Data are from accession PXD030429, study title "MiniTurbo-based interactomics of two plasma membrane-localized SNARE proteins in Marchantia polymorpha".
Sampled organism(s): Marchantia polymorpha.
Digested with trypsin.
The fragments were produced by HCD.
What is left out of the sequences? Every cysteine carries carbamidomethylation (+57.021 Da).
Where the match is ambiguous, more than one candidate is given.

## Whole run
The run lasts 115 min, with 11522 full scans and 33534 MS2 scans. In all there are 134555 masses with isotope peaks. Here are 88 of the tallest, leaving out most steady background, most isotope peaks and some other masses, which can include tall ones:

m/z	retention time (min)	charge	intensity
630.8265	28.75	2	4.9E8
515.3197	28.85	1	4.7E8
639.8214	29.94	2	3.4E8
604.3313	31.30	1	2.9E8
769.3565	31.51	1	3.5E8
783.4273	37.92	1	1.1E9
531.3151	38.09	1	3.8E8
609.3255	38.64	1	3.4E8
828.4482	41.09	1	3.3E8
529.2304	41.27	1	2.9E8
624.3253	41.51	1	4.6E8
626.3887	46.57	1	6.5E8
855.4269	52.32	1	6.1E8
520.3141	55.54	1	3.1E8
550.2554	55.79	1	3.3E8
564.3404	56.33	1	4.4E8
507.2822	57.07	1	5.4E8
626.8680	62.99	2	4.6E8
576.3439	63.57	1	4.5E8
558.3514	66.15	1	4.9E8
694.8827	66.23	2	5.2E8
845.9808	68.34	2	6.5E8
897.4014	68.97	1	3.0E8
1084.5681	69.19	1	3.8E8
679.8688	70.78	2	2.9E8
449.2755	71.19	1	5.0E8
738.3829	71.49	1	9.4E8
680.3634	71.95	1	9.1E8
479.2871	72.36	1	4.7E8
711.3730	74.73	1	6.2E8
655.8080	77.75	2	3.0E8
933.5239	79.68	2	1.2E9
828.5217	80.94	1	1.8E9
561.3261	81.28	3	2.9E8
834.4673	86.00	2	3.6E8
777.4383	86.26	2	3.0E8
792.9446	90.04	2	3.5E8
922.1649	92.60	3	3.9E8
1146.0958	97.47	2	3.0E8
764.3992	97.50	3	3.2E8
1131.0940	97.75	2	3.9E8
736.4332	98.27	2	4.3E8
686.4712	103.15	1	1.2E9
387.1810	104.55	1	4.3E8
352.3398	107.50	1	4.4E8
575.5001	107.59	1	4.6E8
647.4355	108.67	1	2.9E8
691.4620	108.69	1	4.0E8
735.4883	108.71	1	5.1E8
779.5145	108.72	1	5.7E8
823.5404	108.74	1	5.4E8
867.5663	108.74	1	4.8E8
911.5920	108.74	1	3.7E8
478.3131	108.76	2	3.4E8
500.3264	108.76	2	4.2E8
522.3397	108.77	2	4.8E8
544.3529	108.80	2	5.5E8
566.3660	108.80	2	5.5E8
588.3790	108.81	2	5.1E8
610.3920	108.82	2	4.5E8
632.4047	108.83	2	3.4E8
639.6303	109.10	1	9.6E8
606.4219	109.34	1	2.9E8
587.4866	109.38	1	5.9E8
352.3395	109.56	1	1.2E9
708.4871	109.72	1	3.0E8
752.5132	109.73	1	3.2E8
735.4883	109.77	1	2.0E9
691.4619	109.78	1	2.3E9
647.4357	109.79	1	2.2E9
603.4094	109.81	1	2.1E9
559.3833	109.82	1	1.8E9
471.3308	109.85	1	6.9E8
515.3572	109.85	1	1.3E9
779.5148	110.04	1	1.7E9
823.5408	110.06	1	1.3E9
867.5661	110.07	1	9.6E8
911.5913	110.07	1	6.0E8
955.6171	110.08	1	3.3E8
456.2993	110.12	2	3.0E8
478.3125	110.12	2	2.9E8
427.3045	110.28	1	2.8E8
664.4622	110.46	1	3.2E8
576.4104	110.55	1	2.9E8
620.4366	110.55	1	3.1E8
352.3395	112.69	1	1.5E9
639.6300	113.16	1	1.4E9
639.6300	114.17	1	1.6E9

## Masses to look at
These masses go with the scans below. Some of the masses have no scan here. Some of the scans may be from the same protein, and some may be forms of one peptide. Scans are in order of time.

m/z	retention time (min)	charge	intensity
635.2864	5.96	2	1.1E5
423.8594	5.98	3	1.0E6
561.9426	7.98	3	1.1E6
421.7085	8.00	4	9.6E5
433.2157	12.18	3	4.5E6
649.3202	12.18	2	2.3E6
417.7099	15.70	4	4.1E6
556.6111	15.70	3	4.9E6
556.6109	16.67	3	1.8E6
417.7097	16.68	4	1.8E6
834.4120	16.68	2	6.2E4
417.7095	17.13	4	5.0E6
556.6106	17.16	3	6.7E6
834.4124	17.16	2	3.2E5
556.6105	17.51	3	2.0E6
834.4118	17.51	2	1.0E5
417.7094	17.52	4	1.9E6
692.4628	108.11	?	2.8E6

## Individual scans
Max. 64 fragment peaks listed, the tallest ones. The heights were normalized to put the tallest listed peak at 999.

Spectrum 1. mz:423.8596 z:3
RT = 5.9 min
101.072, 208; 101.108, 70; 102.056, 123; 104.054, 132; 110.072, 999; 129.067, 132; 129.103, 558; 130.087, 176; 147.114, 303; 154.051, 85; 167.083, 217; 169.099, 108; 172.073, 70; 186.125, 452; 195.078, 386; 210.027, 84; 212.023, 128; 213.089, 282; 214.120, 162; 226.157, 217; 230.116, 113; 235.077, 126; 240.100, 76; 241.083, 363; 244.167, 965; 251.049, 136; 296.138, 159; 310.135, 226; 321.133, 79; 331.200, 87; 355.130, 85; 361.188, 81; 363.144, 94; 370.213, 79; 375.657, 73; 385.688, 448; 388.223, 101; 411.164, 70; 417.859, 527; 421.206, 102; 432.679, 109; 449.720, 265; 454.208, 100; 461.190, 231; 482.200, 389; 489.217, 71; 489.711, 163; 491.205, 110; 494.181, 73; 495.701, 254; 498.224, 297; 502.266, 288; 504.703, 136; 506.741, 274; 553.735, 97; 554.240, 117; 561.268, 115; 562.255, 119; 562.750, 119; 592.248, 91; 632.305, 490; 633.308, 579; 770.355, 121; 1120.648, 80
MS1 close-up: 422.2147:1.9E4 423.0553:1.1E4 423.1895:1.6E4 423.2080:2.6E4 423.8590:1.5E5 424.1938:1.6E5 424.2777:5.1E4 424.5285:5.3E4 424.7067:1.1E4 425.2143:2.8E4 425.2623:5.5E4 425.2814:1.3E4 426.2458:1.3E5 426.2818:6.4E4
Candidate: QENGAHMNGSPK (prob. 0.99)
Matched peaks:
a_1: 101.072
imm K: 101.108
imm E: 102.056
imm M: 104.054
imm H: 110.072
internal GA: 129.067
y_1-H2O: 129.103
y_1-NH3: 130.087
y_1: 147.114
internal NG: 172.073
y_2-H2O: 226.157
a_2: 230.116
b_2-H2O: 240.100
b_2-NH3: 241.083
y_2: 244.167
b_6-H2O(2+): 310.135
y_3: 331.200
b_3-NH3: 355.130
y_4-H2O: 370.213
b_7-H2O(2+): 375.657
y_7(2+): 385.688
y_4: 388.223
b_4-H2O: 411.164
p-H2O(3+): 417.859
y_8(2+): 421.206
b_8-H2O(2+): 432.679
y_9(2+): 449.720
b_9-H2O(2+): 461.190
b_5-H2O: 482.200
y_10-NH3(2+): 498.224
y_5: 502.266
b_10-H2O(2+): 504.703
y_10(2+): 506.741
y_11-H2O(2+): 562.255
y_11-NH3(2+): 562.750
y_6: 633.308

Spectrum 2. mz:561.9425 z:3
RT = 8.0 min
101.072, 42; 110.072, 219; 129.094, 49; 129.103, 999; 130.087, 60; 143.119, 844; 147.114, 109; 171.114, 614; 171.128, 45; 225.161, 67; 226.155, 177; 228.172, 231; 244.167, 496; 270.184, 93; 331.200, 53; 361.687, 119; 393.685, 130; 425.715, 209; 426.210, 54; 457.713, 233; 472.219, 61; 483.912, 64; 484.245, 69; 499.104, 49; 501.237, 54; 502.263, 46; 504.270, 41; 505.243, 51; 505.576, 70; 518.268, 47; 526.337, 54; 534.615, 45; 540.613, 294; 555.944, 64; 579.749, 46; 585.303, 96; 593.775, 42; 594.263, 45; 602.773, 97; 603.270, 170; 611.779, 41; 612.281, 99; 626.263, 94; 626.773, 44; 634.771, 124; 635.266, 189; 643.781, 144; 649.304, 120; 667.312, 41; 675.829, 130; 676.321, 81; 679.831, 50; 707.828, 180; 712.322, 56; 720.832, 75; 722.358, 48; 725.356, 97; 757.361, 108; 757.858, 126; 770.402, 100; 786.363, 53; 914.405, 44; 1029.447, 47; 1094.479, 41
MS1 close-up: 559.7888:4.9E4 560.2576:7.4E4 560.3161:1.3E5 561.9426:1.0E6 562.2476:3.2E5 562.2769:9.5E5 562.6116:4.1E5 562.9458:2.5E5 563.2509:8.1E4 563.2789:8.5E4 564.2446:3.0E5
Compared with scan 1, this peptide measures about 414.25 Da heavier. Recurring here: scan 1's y_1, y_2, y_3 and y_5.
Candidate: AVVKQEN[Deamidated]GAHM[Oxidation]NGSPK (prob. 0.99)
Matched peaks:
imm Q: 101.072
imm H: 110.072
y_1-H2O: 129.103
y_1-NH3: 130.087
a_2: 143.119
y_1: 147.114
b_2: 171.114
y_2-H2O: 226.155
internal VK: 228.172
y_2: 244.167
b_3: 270.184
y_3: 331.200
y_7-CH4SO(2+): 361.687
y_7(2+): 393.685
y_9-CH4SO(2+): 425.715
y_9(2+): 457.713
y_13(3+): 472.219
internal KQEN[Deamidated]: 501.237
y_5: 502.263
y_14(3+): 505.243
y_14(3+) M+1: 505.576
b_10(2+): 518.268
b_5: 526.337
p-CH4SO(3+): 540.613
p-H2O(3+): 555.944
y_11(2+): 579.749
y_6-CH4SO: 585.303
y_12-CH4SO(2+): 611.779
y_12-H2O(2+): 634.771
y_12-NH3(2+): 635.266
y_12(2+): 643.781
y_6: 649.304
y_13-CH4SO(2+): 675.829
y_13(2+): 707.828
b_14-NH3(2+): 712.322
b_14(2+): 720.832
y_7-CH4SO: 722.358
y_14(2+): 757.361
y_14(2+) M+1: 757.858
b_7: 770.402
y_7: 786.363
y_10: 1029.447

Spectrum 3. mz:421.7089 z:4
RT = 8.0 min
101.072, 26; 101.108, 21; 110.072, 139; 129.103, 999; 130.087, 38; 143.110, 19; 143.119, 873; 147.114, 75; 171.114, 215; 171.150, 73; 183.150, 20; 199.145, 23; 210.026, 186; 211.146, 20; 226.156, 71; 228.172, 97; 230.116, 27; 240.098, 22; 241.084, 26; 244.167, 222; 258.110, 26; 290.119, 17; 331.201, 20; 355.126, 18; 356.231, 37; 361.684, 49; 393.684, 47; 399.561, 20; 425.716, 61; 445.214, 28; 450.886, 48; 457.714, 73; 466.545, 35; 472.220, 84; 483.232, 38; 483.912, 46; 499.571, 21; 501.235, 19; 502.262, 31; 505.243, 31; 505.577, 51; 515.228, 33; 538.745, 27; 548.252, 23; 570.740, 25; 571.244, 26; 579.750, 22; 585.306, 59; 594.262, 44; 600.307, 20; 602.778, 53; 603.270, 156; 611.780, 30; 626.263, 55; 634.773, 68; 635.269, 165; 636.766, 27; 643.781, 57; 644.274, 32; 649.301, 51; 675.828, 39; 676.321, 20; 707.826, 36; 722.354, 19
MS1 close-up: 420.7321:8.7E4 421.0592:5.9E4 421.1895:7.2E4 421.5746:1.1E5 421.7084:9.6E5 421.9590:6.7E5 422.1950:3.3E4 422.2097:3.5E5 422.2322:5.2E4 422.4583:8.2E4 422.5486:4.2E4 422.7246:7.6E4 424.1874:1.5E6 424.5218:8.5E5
Same neutral mass as scan 2, in a different charge state and at about the same time. The peaks in common include that scan's y_6, y_7(2+), y_9(2+), y_11(2+), y_12(2+), y_13(2+), y_13(3+) and y_14(3+).
Candidate: AVVKQEN[Deamidated]GAHM[Oxidation]NGSPK (prob. 0.98)
Matched peaks:
imm Q: 101.072
imm K: 101.108
imm H: 110.072
y_1-H2O: 129.103
y_1-NH3: 130.087
a_2: 143.119
y_1: 147.114
b_2: 171.114
internal VV-CO: 171.150
internal VV: 199.145
y_2-H2O: 226.156
internal VK: 228.172
internal QE-CO: 230.116
internal QE-H2O: 240.098
y_2: 244.167
internal QE: 258.110
y_3: 331.201
internal VKQ: 356.231
y_7-CH4SO(2+): 361.684
y_7(2+): 393.684
y_9-CH4SO(2+): 425.716
y_9(2+): 457.714
y_13(3+): 472.220
y_10-CH4SO(2+): 483.232
internal KQEN[Deamidated]: 501.235
y_5: 502.262
y_14(3+): 505.243
y_14(3+) M+1: 505.577
y_10(2+): 515.228
y_11-H2O(2+): 570.740
y_11-H2O(2+) M+1: 571.244
y_11(2+): 579.750
y_6-CH4SO: 585.306
y_12-CH4SO(2+): 611.780
y_12-H2O(2+): 634.773
y_12-NH3(2+): 635.269
y_12(2+): 643.781
y_6: 649.301
y_13-CH4SO(2+): 675.828
y_13(2+): 707.826

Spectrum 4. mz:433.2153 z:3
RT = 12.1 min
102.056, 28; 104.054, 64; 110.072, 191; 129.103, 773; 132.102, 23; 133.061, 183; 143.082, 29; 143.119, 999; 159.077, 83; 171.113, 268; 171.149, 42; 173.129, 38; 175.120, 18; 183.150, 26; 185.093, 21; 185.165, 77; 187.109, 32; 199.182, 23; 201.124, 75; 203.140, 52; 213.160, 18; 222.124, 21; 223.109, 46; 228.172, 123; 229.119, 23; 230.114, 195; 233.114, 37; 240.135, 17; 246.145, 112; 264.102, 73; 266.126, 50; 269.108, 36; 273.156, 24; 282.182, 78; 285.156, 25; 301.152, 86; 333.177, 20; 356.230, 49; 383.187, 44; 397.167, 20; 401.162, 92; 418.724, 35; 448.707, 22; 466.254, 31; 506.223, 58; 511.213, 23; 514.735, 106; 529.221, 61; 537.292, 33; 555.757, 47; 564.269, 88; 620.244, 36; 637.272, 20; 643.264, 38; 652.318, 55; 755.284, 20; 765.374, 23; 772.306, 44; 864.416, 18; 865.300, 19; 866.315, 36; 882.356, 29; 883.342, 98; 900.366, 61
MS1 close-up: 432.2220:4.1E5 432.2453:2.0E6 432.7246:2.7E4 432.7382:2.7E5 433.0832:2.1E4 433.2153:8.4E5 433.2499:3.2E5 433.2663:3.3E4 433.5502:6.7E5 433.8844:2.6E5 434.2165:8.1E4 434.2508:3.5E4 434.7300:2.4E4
Relative to scan 2, this peptide measures about 386.18 Da lighter. Recurring here: that scan's b_2. Shifted by that mass, divided by the ion's charge: scan 2's y_10 to 643.264 (y_6 here), y_13(2+) to 514.735 (y_9(2+) here), y_14(2+) to 564.269 (y_10(2+) here).
Candidate: AVVKQENGAHMN (prob. 0.99)
Matched peaks:
imm E: 102.056
imm M: 104.054
imm H: 110.072
y_1: 133.061
a_2: 143.119
b_2: 171.113
internal VK: 228.172
y_2: 264.102
internal GAH: 266.126
internal HM: 269.108
internal VKQ: 356.230
internal GAHM: 397.167
y_3: 401.162
y_9-NH3(2+): 506.223
y_9(2+): 514.735
y_5: 529.221
y_10-NH3(2+): 555.757
y_10(2+): 564.269
y_6: 643.264
y_7-NH3: 755.284
y_7: 772.306
y_8-H2O: 882.356
y_8-NH3: 883.342
y_8: 900.366

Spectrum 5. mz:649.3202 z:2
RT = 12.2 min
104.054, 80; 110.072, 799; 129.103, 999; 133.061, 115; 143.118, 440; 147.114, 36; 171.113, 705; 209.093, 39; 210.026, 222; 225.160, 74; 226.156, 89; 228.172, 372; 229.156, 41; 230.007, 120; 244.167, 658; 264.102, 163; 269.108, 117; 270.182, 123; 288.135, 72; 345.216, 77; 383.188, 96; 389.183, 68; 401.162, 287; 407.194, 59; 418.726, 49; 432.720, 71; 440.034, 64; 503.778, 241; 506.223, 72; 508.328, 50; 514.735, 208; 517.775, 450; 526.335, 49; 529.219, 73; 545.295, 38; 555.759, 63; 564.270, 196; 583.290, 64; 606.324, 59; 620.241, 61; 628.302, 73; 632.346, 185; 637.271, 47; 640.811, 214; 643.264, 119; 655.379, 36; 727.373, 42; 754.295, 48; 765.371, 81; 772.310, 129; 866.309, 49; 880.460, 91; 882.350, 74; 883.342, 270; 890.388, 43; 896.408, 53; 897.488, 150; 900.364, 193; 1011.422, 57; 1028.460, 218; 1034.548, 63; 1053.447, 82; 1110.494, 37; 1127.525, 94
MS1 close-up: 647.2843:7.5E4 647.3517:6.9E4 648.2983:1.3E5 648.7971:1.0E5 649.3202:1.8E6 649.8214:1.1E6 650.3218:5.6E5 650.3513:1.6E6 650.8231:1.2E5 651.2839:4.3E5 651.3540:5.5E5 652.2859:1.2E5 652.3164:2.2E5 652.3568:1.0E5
Same neutral mass as scan 4, in a different charge state and at about the same time. The peaks in common include that scan's y_2, y_3, y_5, y_6, y_7, y_8, y_9(2+) and y_10(2+).
Candidate: AVVKQENGAHMN (prob. 0.99)
Matched peaks:
imm M: 104.054
imm H: 110.072
y_1: 133.061
a_2: 143.118
b_2: 171.113
internal VK: 228.172
y_2: 264.102
internal HM: 269.108
b_3: 270.182
y_3: 401.162
y_9-NH3(2+): 506.223
b_5-H2O: 508.328
y_9(2+): 514.735
b_10(2+): 517.775
b_5: 526.335
y_5: 529.219
y_10-NH3(2+): 555.759
y_10(2+): 564.270
b_11(2+): 583.290
p-NH3(2+): 640.811
y_6: 643.264
b_6: 655.379
y_7-H2O: 754.295
y_7: 772.310
b_9-NH3: 880.460
y_8-H2O: 882.350
y_8-NH3: 883.342
b_9: 897.488
y_8: 900.364
y_9: 1028.460
b_10: 1034.548
y_10-NH3: 1110.494
y_10: 1127.525

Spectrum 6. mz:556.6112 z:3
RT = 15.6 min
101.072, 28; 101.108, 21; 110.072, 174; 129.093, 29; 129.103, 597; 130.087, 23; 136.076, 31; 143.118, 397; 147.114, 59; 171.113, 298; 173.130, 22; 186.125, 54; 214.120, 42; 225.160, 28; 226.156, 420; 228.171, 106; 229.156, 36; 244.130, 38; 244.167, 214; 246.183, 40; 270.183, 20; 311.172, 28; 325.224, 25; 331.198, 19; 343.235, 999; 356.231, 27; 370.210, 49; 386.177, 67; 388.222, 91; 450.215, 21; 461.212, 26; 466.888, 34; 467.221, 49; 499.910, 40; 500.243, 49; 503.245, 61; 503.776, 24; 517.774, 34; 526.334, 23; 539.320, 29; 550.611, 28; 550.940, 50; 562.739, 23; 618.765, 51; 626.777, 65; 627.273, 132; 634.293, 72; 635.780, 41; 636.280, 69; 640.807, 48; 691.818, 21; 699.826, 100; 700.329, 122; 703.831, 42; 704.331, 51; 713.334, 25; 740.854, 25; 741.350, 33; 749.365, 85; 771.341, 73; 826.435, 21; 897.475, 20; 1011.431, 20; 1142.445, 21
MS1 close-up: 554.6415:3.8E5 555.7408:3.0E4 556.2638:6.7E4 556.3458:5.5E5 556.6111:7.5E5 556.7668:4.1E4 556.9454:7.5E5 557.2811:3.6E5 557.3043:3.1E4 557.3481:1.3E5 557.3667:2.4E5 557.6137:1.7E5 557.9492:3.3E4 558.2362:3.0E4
Relative to scan 2, this peptide measures about 15.99 Da lighter. Recurring here: that scan's b_2, b_3, b_5, y_1, y_2 and y_3. Shifted by that mass, divided by the ion's charge: that scan's y_12(2+) to 635.780, y_13(2+) to 699.826, y_13(3+) to 466.888, y_14(2+) to 749.365, y_14(3+) to 499.910.
Candidate: AVVKQENGAHMN[Deamidated]GSPK (prob. 0.99)
Matched peaks:
imm Q: 101.072
imm K: 101.108
imm H: 110.072
y_1-H2O: 129.103
y_1-NH3: 130.087
a_2: 143.118
y_1: 147.114
b_2: 171.113
y_2-H2O: 226.156
internal VK: 228.171
y_2: 244.167
b_3: 270.183
y_3: 331.198
internal VKQ: 356.231
y_4-H2O: 370.210
y_7(2+): 386.177
y_4: 388.222
y_13(3+): 466.888
y_13(3+) M+1: 467.221
y_14(3+): 499.910
internal KQEN: 500.243
y_5: 503.245
b_10(2+): 517.774
b_5: 526.334
p-H2O(3+): 550.611
p-NH3(3+): 550.940
y_11-H2O(2+): 562.739
y_12-H2O(2+): 626.777
y_12-NH3(2+): 627.273
y_6: 634.293
y_12(2+): 635.780
b_12(2+): 640.807
y_13(2+): 699.826
y_13(2+) M+1: 700.329
b_14-H2O(2+): 703.831
b_14-NH3(2+): 704.331
y_14-NH3(2+): 740.854
y_14-NH3(2+) M+1: 741.350
y_14(2+): 749.365
y_7: 771.341
b_8: 826.435
b_9: 897.475

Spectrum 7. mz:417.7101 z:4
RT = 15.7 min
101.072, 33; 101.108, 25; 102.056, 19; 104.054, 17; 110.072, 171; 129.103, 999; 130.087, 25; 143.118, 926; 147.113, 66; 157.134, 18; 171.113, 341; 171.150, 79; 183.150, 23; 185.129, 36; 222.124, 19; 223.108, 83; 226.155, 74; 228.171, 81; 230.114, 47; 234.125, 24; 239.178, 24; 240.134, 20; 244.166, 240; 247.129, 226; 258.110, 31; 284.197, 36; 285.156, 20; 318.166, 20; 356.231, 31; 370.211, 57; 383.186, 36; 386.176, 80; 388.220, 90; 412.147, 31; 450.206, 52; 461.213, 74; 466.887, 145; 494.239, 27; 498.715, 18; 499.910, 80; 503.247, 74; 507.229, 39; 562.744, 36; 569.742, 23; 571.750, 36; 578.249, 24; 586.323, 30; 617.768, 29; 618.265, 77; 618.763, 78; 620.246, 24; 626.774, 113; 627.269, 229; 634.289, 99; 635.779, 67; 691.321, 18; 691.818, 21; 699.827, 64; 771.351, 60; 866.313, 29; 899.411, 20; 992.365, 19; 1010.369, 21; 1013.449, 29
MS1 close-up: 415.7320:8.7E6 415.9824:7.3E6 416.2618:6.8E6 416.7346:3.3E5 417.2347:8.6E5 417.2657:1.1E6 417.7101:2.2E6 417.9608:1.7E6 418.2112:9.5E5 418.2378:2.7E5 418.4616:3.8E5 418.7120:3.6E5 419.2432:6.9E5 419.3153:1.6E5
The same neutral mass as scan 6, at another charge and at about the same time. The peaks in common include that scan's y_5, y_6, y_7, y_7(2+), y_12(2+), y_13(2+), y_13(3+) and y_14(3+).
Candidate: AVVKQENGAHMN[Deamidated]GSPK (prob. 0.99)
Matched peaks:
imm Q: 101.072
imm K: 101.108
imm E: 102.056
imm M: 104.054
imm H: 110.072
y_1-H2O: 129.103
y_1-NH3: 130.087
a_2: 143.118
y_1: 147.113
b_2: 171.113
y_2-H2O: 226.155
internal VK: 228.171
internal QE-CO: 230.114
y_2: 244.166
internal QE: 258.110
internal VKQ: 356.231
y_4-H2O: 370.211
y_7(2+): 386.176
y_4: 388.220
y_9(2+): 450.206
y_13(3+): 466.887
y_10-NH3(2+): 498.715
y_14(3+): 499.910
y_5: 503.247
y_10(2+): 507.229
y_11-H2O(2+): 562.744
y_11(2+): 571.750
y_12-H2O(2+): 626.774
y_12-NH3(2+): 627.269
y_6: 634.289
y_12(2+): 635.779
y_13(2+): 699.827
y_7: 771.351
y_9: 899.411
y_10: 1013.449

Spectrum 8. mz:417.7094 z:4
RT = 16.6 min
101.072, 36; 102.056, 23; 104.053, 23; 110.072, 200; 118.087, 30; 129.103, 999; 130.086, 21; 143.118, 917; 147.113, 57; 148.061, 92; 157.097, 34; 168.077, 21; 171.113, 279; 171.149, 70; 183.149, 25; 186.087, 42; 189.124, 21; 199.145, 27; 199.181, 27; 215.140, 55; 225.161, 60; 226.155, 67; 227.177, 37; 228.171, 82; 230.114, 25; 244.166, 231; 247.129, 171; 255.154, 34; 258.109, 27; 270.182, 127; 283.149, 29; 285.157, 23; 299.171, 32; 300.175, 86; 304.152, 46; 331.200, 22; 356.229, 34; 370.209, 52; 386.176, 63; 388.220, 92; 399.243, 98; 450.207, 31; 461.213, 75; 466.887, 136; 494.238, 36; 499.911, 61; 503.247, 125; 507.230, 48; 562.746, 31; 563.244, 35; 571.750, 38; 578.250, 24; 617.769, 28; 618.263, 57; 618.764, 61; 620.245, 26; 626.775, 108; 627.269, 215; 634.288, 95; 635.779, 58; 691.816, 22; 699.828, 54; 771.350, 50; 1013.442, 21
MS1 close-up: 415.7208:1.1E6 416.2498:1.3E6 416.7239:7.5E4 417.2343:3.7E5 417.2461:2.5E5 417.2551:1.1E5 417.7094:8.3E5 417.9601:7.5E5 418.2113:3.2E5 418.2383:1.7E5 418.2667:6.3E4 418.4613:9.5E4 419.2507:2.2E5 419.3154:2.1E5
The same precursor as scan 7. Shared peaks include scan 7's y_9(2+), y_10, y_10(2+), y_11(2+), y_12(2+), y_13(2+), y_13(3+) and y_14(3+).
Candidate: AVVKQENGAHMN[Deamidated]GSPK (prob. 0.99)
Matched peaks:
imm Q: 101.072
imm E: 102.056
imm M: 104.053
imm H: 110.072
y_1-H2O: 129.103
y_1-NH3: 130.086
a_2: 143.118
y_1: 147.113
y_3-H2O(2+): 157.097
b_2: 171.113
internal VV-CO: 171.149
internal VV: 199.145
y_2-H2O: 226.155
internal VK: 228.171
internal QE-CO: 230.114
y_2: 244.166
internal QE: 258.109
b_3: 270.182
y_3: 331.200
internal VKQ: 356.229
y_4-H2O: 370.209
y_7(2+): 386.176
y_4: 388.220
y_9(2+): 450.207
y_13(3+): 466.887
y_14(3+): 499.911
y_5: 503.247
y_10(2+): 507.230
y_11-H2O(2+): 562.746
y_11-H2O(2+) M+1: 563.244
y_11(2+): 571.750
y_12-H2O(2+): 626.775
y_12-NH3(2+): 627.269
y_6: 634.288
y_12(2+): 635.779
y_13(2+): 699.828
y_7: 771.350
y_10: 1013.442

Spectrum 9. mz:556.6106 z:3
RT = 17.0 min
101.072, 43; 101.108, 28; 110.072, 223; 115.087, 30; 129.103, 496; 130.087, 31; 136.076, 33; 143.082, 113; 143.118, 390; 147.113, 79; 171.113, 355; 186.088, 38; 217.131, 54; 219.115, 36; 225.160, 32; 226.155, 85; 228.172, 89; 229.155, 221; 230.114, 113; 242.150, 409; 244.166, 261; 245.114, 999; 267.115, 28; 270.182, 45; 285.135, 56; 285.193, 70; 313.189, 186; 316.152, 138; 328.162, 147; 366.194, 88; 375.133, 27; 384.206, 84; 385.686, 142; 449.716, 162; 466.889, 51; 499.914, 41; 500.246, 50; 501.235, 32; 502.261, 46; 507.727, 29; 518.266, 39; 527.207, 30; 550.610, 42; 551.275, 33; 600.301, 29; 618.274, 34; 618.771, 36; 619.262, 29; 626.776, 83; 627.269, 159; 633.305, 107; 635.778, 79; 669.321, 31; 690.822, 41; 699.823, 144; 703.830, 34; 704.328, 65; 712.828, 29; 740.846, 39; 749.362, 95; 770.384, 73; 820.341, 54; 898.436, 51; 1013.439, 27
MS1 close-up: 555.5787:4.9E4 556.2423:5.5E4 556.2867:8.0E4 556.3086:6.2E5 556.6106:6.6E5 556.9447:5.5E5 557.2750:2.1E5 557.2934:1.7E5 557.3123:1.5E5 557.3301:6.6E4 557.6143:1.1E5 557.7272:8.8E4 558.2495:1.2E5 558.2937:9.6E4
Same neutral mass as scan 7, in a different charge state. A modification may sit on another residue here, which would move the fragments between the two sites. Shared peaks include that scan's b_2, y_1, y_2, y_10, y_12(2+), y_13(2+), y_13(3+) and y_14(3+).
Candidate: AVVKQEN[Deamidated]GAHMNGSPK (prob. 0.95)
Matched peaks:
imm Q: 101.072
imm K: 101.108
imm H: 110.072
y_1-H2O: 129.103
y_1-NH3: 130.087
a_2: 143.118
y_1: 147.113
b_2: 171.113
y_2-H2O: 226.155
internal VK: 228.172
y_2: 244.166
b_3: 270.182
y_3-H2O: 313.189
y_7(2+): 385.686
y_9(2+): 449.716
y_13(3+): 466.889
y_14(3+): 499.914
y_14(3+) M+1: 500.246
internal KQEN[Deamidated]: 501.235
y_5: 502.261
b_10(2+): 518.266
p-H2O(3+): 550.610
y_12-H2O(2+): 626.776
y_12-NH3(2+): 627.269
y_6: 633.305
y_12(2+): 635.778
b_13(2+): 669.321
y_13-H2O(2+): 690.822
y_13(2+): 699.823
b_14-H2O(2+): 703.830
b_14-NH3(2+): 704.328
b_14(2+): 712.828
y_14-NH3(2+): 740.846
y_14(2+): 749.362
y_9: 898.436
y_10: 1013.439

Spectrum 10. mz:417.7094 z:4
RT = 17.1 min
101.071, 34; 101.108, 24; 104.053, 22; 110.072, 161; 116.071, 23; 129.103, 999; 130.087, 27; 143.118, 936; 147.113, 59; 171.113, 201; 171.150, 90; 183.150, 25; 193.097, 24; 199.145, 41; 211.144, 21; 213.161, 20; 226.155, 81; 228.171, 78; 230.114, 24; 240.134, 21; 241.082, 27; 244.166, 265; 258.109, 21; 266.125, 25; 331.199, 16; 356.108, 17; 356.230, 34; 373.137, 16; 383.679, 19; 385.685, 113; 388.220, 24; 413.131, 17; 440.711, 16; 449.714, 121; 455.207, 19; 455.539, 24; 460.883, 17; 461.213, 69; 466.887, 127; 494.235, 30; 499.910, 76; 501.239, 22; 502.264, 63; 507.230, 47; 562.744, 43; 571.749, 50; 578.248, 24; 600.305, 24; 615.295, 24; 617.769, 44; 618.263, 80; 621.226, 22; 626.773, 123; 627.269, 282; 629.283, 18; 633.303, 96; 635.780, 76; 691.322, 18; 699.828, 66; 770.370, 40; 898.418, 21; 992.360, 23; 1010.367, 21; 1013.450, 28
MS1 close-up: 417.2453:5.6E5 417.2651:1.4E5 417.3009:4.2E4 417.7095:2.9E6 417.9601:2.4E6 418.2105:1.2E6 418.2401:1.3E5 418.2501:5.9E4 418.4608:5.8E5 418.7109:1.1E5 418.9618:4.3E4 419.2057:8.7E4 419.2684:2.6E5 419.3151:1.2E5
Same precursor as scan 8. A modification may sit on another residue here, which would move the fragments between the two sites. Recurring here: that scan's y_4, y_10, y_10(2+), y_11(2+), y_12(2+), y_13(2+), y_13(3+) and y_14(3+).
Candidate: AVVKQEN[Deamidated]GAHMNGSPK (prob. 0.99)
Matched peaks:
imm Q: 101.071
imm K: 101.108
imm M: 104.053
imm H: 110.072
y_1-H2O: 129.103
y_1-NH3: 130.087
a_2: 143.118
y_1: 147.113
b_2: 171.113
internal VV-CO: 171.150
internal VV: 199.145
y_2-H2O: 226.155
internal VK: 228.171
internal QE-CO: 230.114
y_2: 244.166
internal QE: 258.109
internal GAH: 266.125
y_3: 331.199
internal VKQ: 356.230
internal QEN[Deamidated]: 373.137
y_7(2+): 385.685
y_4: 388.220
y_9-H2O(2+): 440.711
y_9(2+): 449.714
y_13(3+): 466.887
y_14(3+): 499.910
y_5: 502.264
y_10(2+): 507.230
y_11-H2O(2+): 562.744
y_11(2+): 571.749
y_6-H2O: 615.295
y_12-H2O(2+): 626.773
y_12-NH3(2+): 627.269
y_6: 633.303
y_12(2+): 635.780
y_13(2+): 699.828
y_7: 770.370
y_9: 898.418
y_10: 1013.450

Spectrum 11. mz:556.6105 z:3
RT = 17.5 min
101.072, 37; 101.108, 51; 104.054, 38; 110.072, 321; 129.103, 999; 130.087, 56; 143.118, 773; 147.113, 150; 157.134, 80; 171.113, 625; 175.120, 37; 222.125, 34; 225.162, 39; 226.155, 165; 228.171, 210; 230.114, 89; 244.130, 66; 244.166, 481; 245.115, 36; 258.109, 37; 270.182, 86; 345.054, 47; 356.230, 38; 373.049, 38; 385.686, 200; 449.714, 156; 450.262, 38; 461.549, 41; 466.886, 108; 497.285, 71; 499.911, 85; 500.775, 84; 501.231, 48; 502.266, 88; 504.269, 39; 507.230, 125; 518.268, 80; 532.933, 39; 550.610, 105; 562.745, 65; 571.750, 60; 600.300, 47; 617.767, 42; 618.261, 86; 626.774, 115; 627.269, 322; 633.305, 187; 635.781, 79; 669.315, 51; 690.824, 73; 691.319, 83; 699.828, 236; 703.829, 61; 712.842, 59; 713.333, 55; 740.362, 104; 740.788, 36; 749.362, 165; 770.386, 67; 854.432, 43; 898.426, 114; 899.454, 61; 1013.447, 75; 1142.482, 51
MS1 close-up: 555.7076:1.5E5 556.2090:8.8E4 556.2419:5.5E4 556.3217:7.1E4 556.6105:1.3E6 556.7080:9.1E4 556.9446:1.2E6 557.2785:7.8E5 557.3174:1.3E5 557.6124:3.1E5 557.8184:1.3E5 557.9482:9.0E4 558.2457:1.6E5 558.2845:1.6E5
The same precursor as scan 9. Shared peaks include scan 9's y_9, y_9(2+), y_10, y_12(2+), y_13(2+), y_13(3+), y_14(2+) and y_14(3+).
Candidate: AVVKQEN[Deamidated]GAHMNGSPK (prob. 0.99)
Matched peaks:
imm Q: 101.072
imm K: 101.108
imm M: 104.054
imm H: 110.072
y_1-H2O: 129.103
y_1-NH3: 130.087
a_2: 143.118
y_1: 147.113
b_2: 171.113
y_2-H2O: 226.155
internal VK: 228.171
internal QE-CO: 230.114
y_2: 244.166
internal QE: 258.109
b_3: 270.182
internal VKQ: 356.230
y_7(2+): 385.686
y_9(2+): 449.714
y_13(3+): 466.886
y_14(3+): 499.911
internal KQEN[Deamidated]: 501.231
y_5: 502.266
y_10(2+): 507.230
b_10(2+): 518.268
y_15(3+): 532.933
p-H2O(3+): 550.610
y_11-H2O(2+): 562.745
y_11(2+): 571.750
y_12-H2O(2+): 626.774
y_12-NH3(2+): 627.269
y_6: 633.305
y_12(2+): 635.781
b_13(2+): 669.315
y_13-H2O(2+): 690.824
y_13-NH3(2+): 691.319
y_13(2+): 699.828
b_14-H2O(2+): 703.829
b_14(2+): 712.842
y_14-H2O(2+): 740.362
y_14(2+): 749.362
y_9: 898.426
y_10: 1013.447
y_11: 1142.482

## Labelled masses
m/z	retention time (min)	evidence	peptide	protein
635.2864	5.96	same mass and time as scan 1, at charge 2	QENGAHMNGSPK	Anamorsin homolog (A0AAF6BI97)
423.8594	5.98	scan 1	QENGAHMNGSPK	Anamorsin homolog (A0AAF6BI97)
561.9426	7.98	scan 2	AVVKQEN[Deamidated]GAHM[Oxidation]NGSPK	Anamorsin homolog (A0AAF6BI97)
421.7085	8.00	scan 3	AVVKQEN[Deamidated]GAHM[Oxidation]NGSPK	Anamorsin homolog (A0AAF6BI97)
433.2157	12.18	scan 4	AVVKQENGAHMN	Anamorsin homolog (A0AAF6BI97)
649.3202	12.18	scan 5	AVVKQENGAHMN	Anamorsin homolog (A0AAF6BI97)
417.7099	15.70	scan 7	AVVKQENGAHMN[Deamidated]GSPK	Anamorsin homolog (A0AAF6BI97)
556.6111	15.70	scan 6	AVVKQENGAHMN[Deamidated]GSPK	Anamorsin homolog (A0AAF6BI97)
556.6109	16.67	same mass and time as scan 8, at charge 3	AVVKQENGAHMN[Deamidated]GSPK	Anamorsin homolog (A0AAF6BI97)
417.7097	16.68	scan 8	AVVKQENGAHMN[Deamidated]GSPK	Anamorsin homolog (A0AAF6BI97)
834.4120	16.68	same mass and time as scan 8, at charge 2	AVVKQENGAHMN[Deamidated]GSPK	Anamorsin homolog (A0AAF6BI97)
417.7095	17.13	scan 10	AVVKQEN[Deamidated]GAHMNGSPK	Anamorsin homolog (A0AAF6BI97)
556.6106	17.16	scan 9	AVVKQEN[Deamidated]GAHMNGSPK	Anamorsin homolog (A0AAF6BI97)
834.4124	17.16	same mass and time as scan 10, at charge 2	AVVKQEN[Deamidated]GAHMNGSPK	Anamorsin homolog (A0AAF6BI97)
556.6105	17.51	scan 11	AVVKQEN[Deamidated]GAHMNGSPK	Anamorsin homolog (A0AAF6BI97)
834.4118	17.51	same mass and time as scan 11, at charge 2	AVVKQEN[Deamidated]GAHMNGSPK	Anamorsin homolog (A0AAF6BI97)
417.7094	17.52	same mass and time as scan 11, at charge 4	AVVKQEN[Deamidated]GAHMNGSPK	Anamorsin homolog (A0AAF6BI97)
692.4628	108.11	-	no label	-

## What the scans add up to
- Scans 1, 2, 3, 4, 5, 6, 7, 8, 9, 10 and 11: 3 peptides of Anamorsin homolog (Mp_5g14280, A0AAF6BI97). These scans cover residues 180-195 of its 336 residues.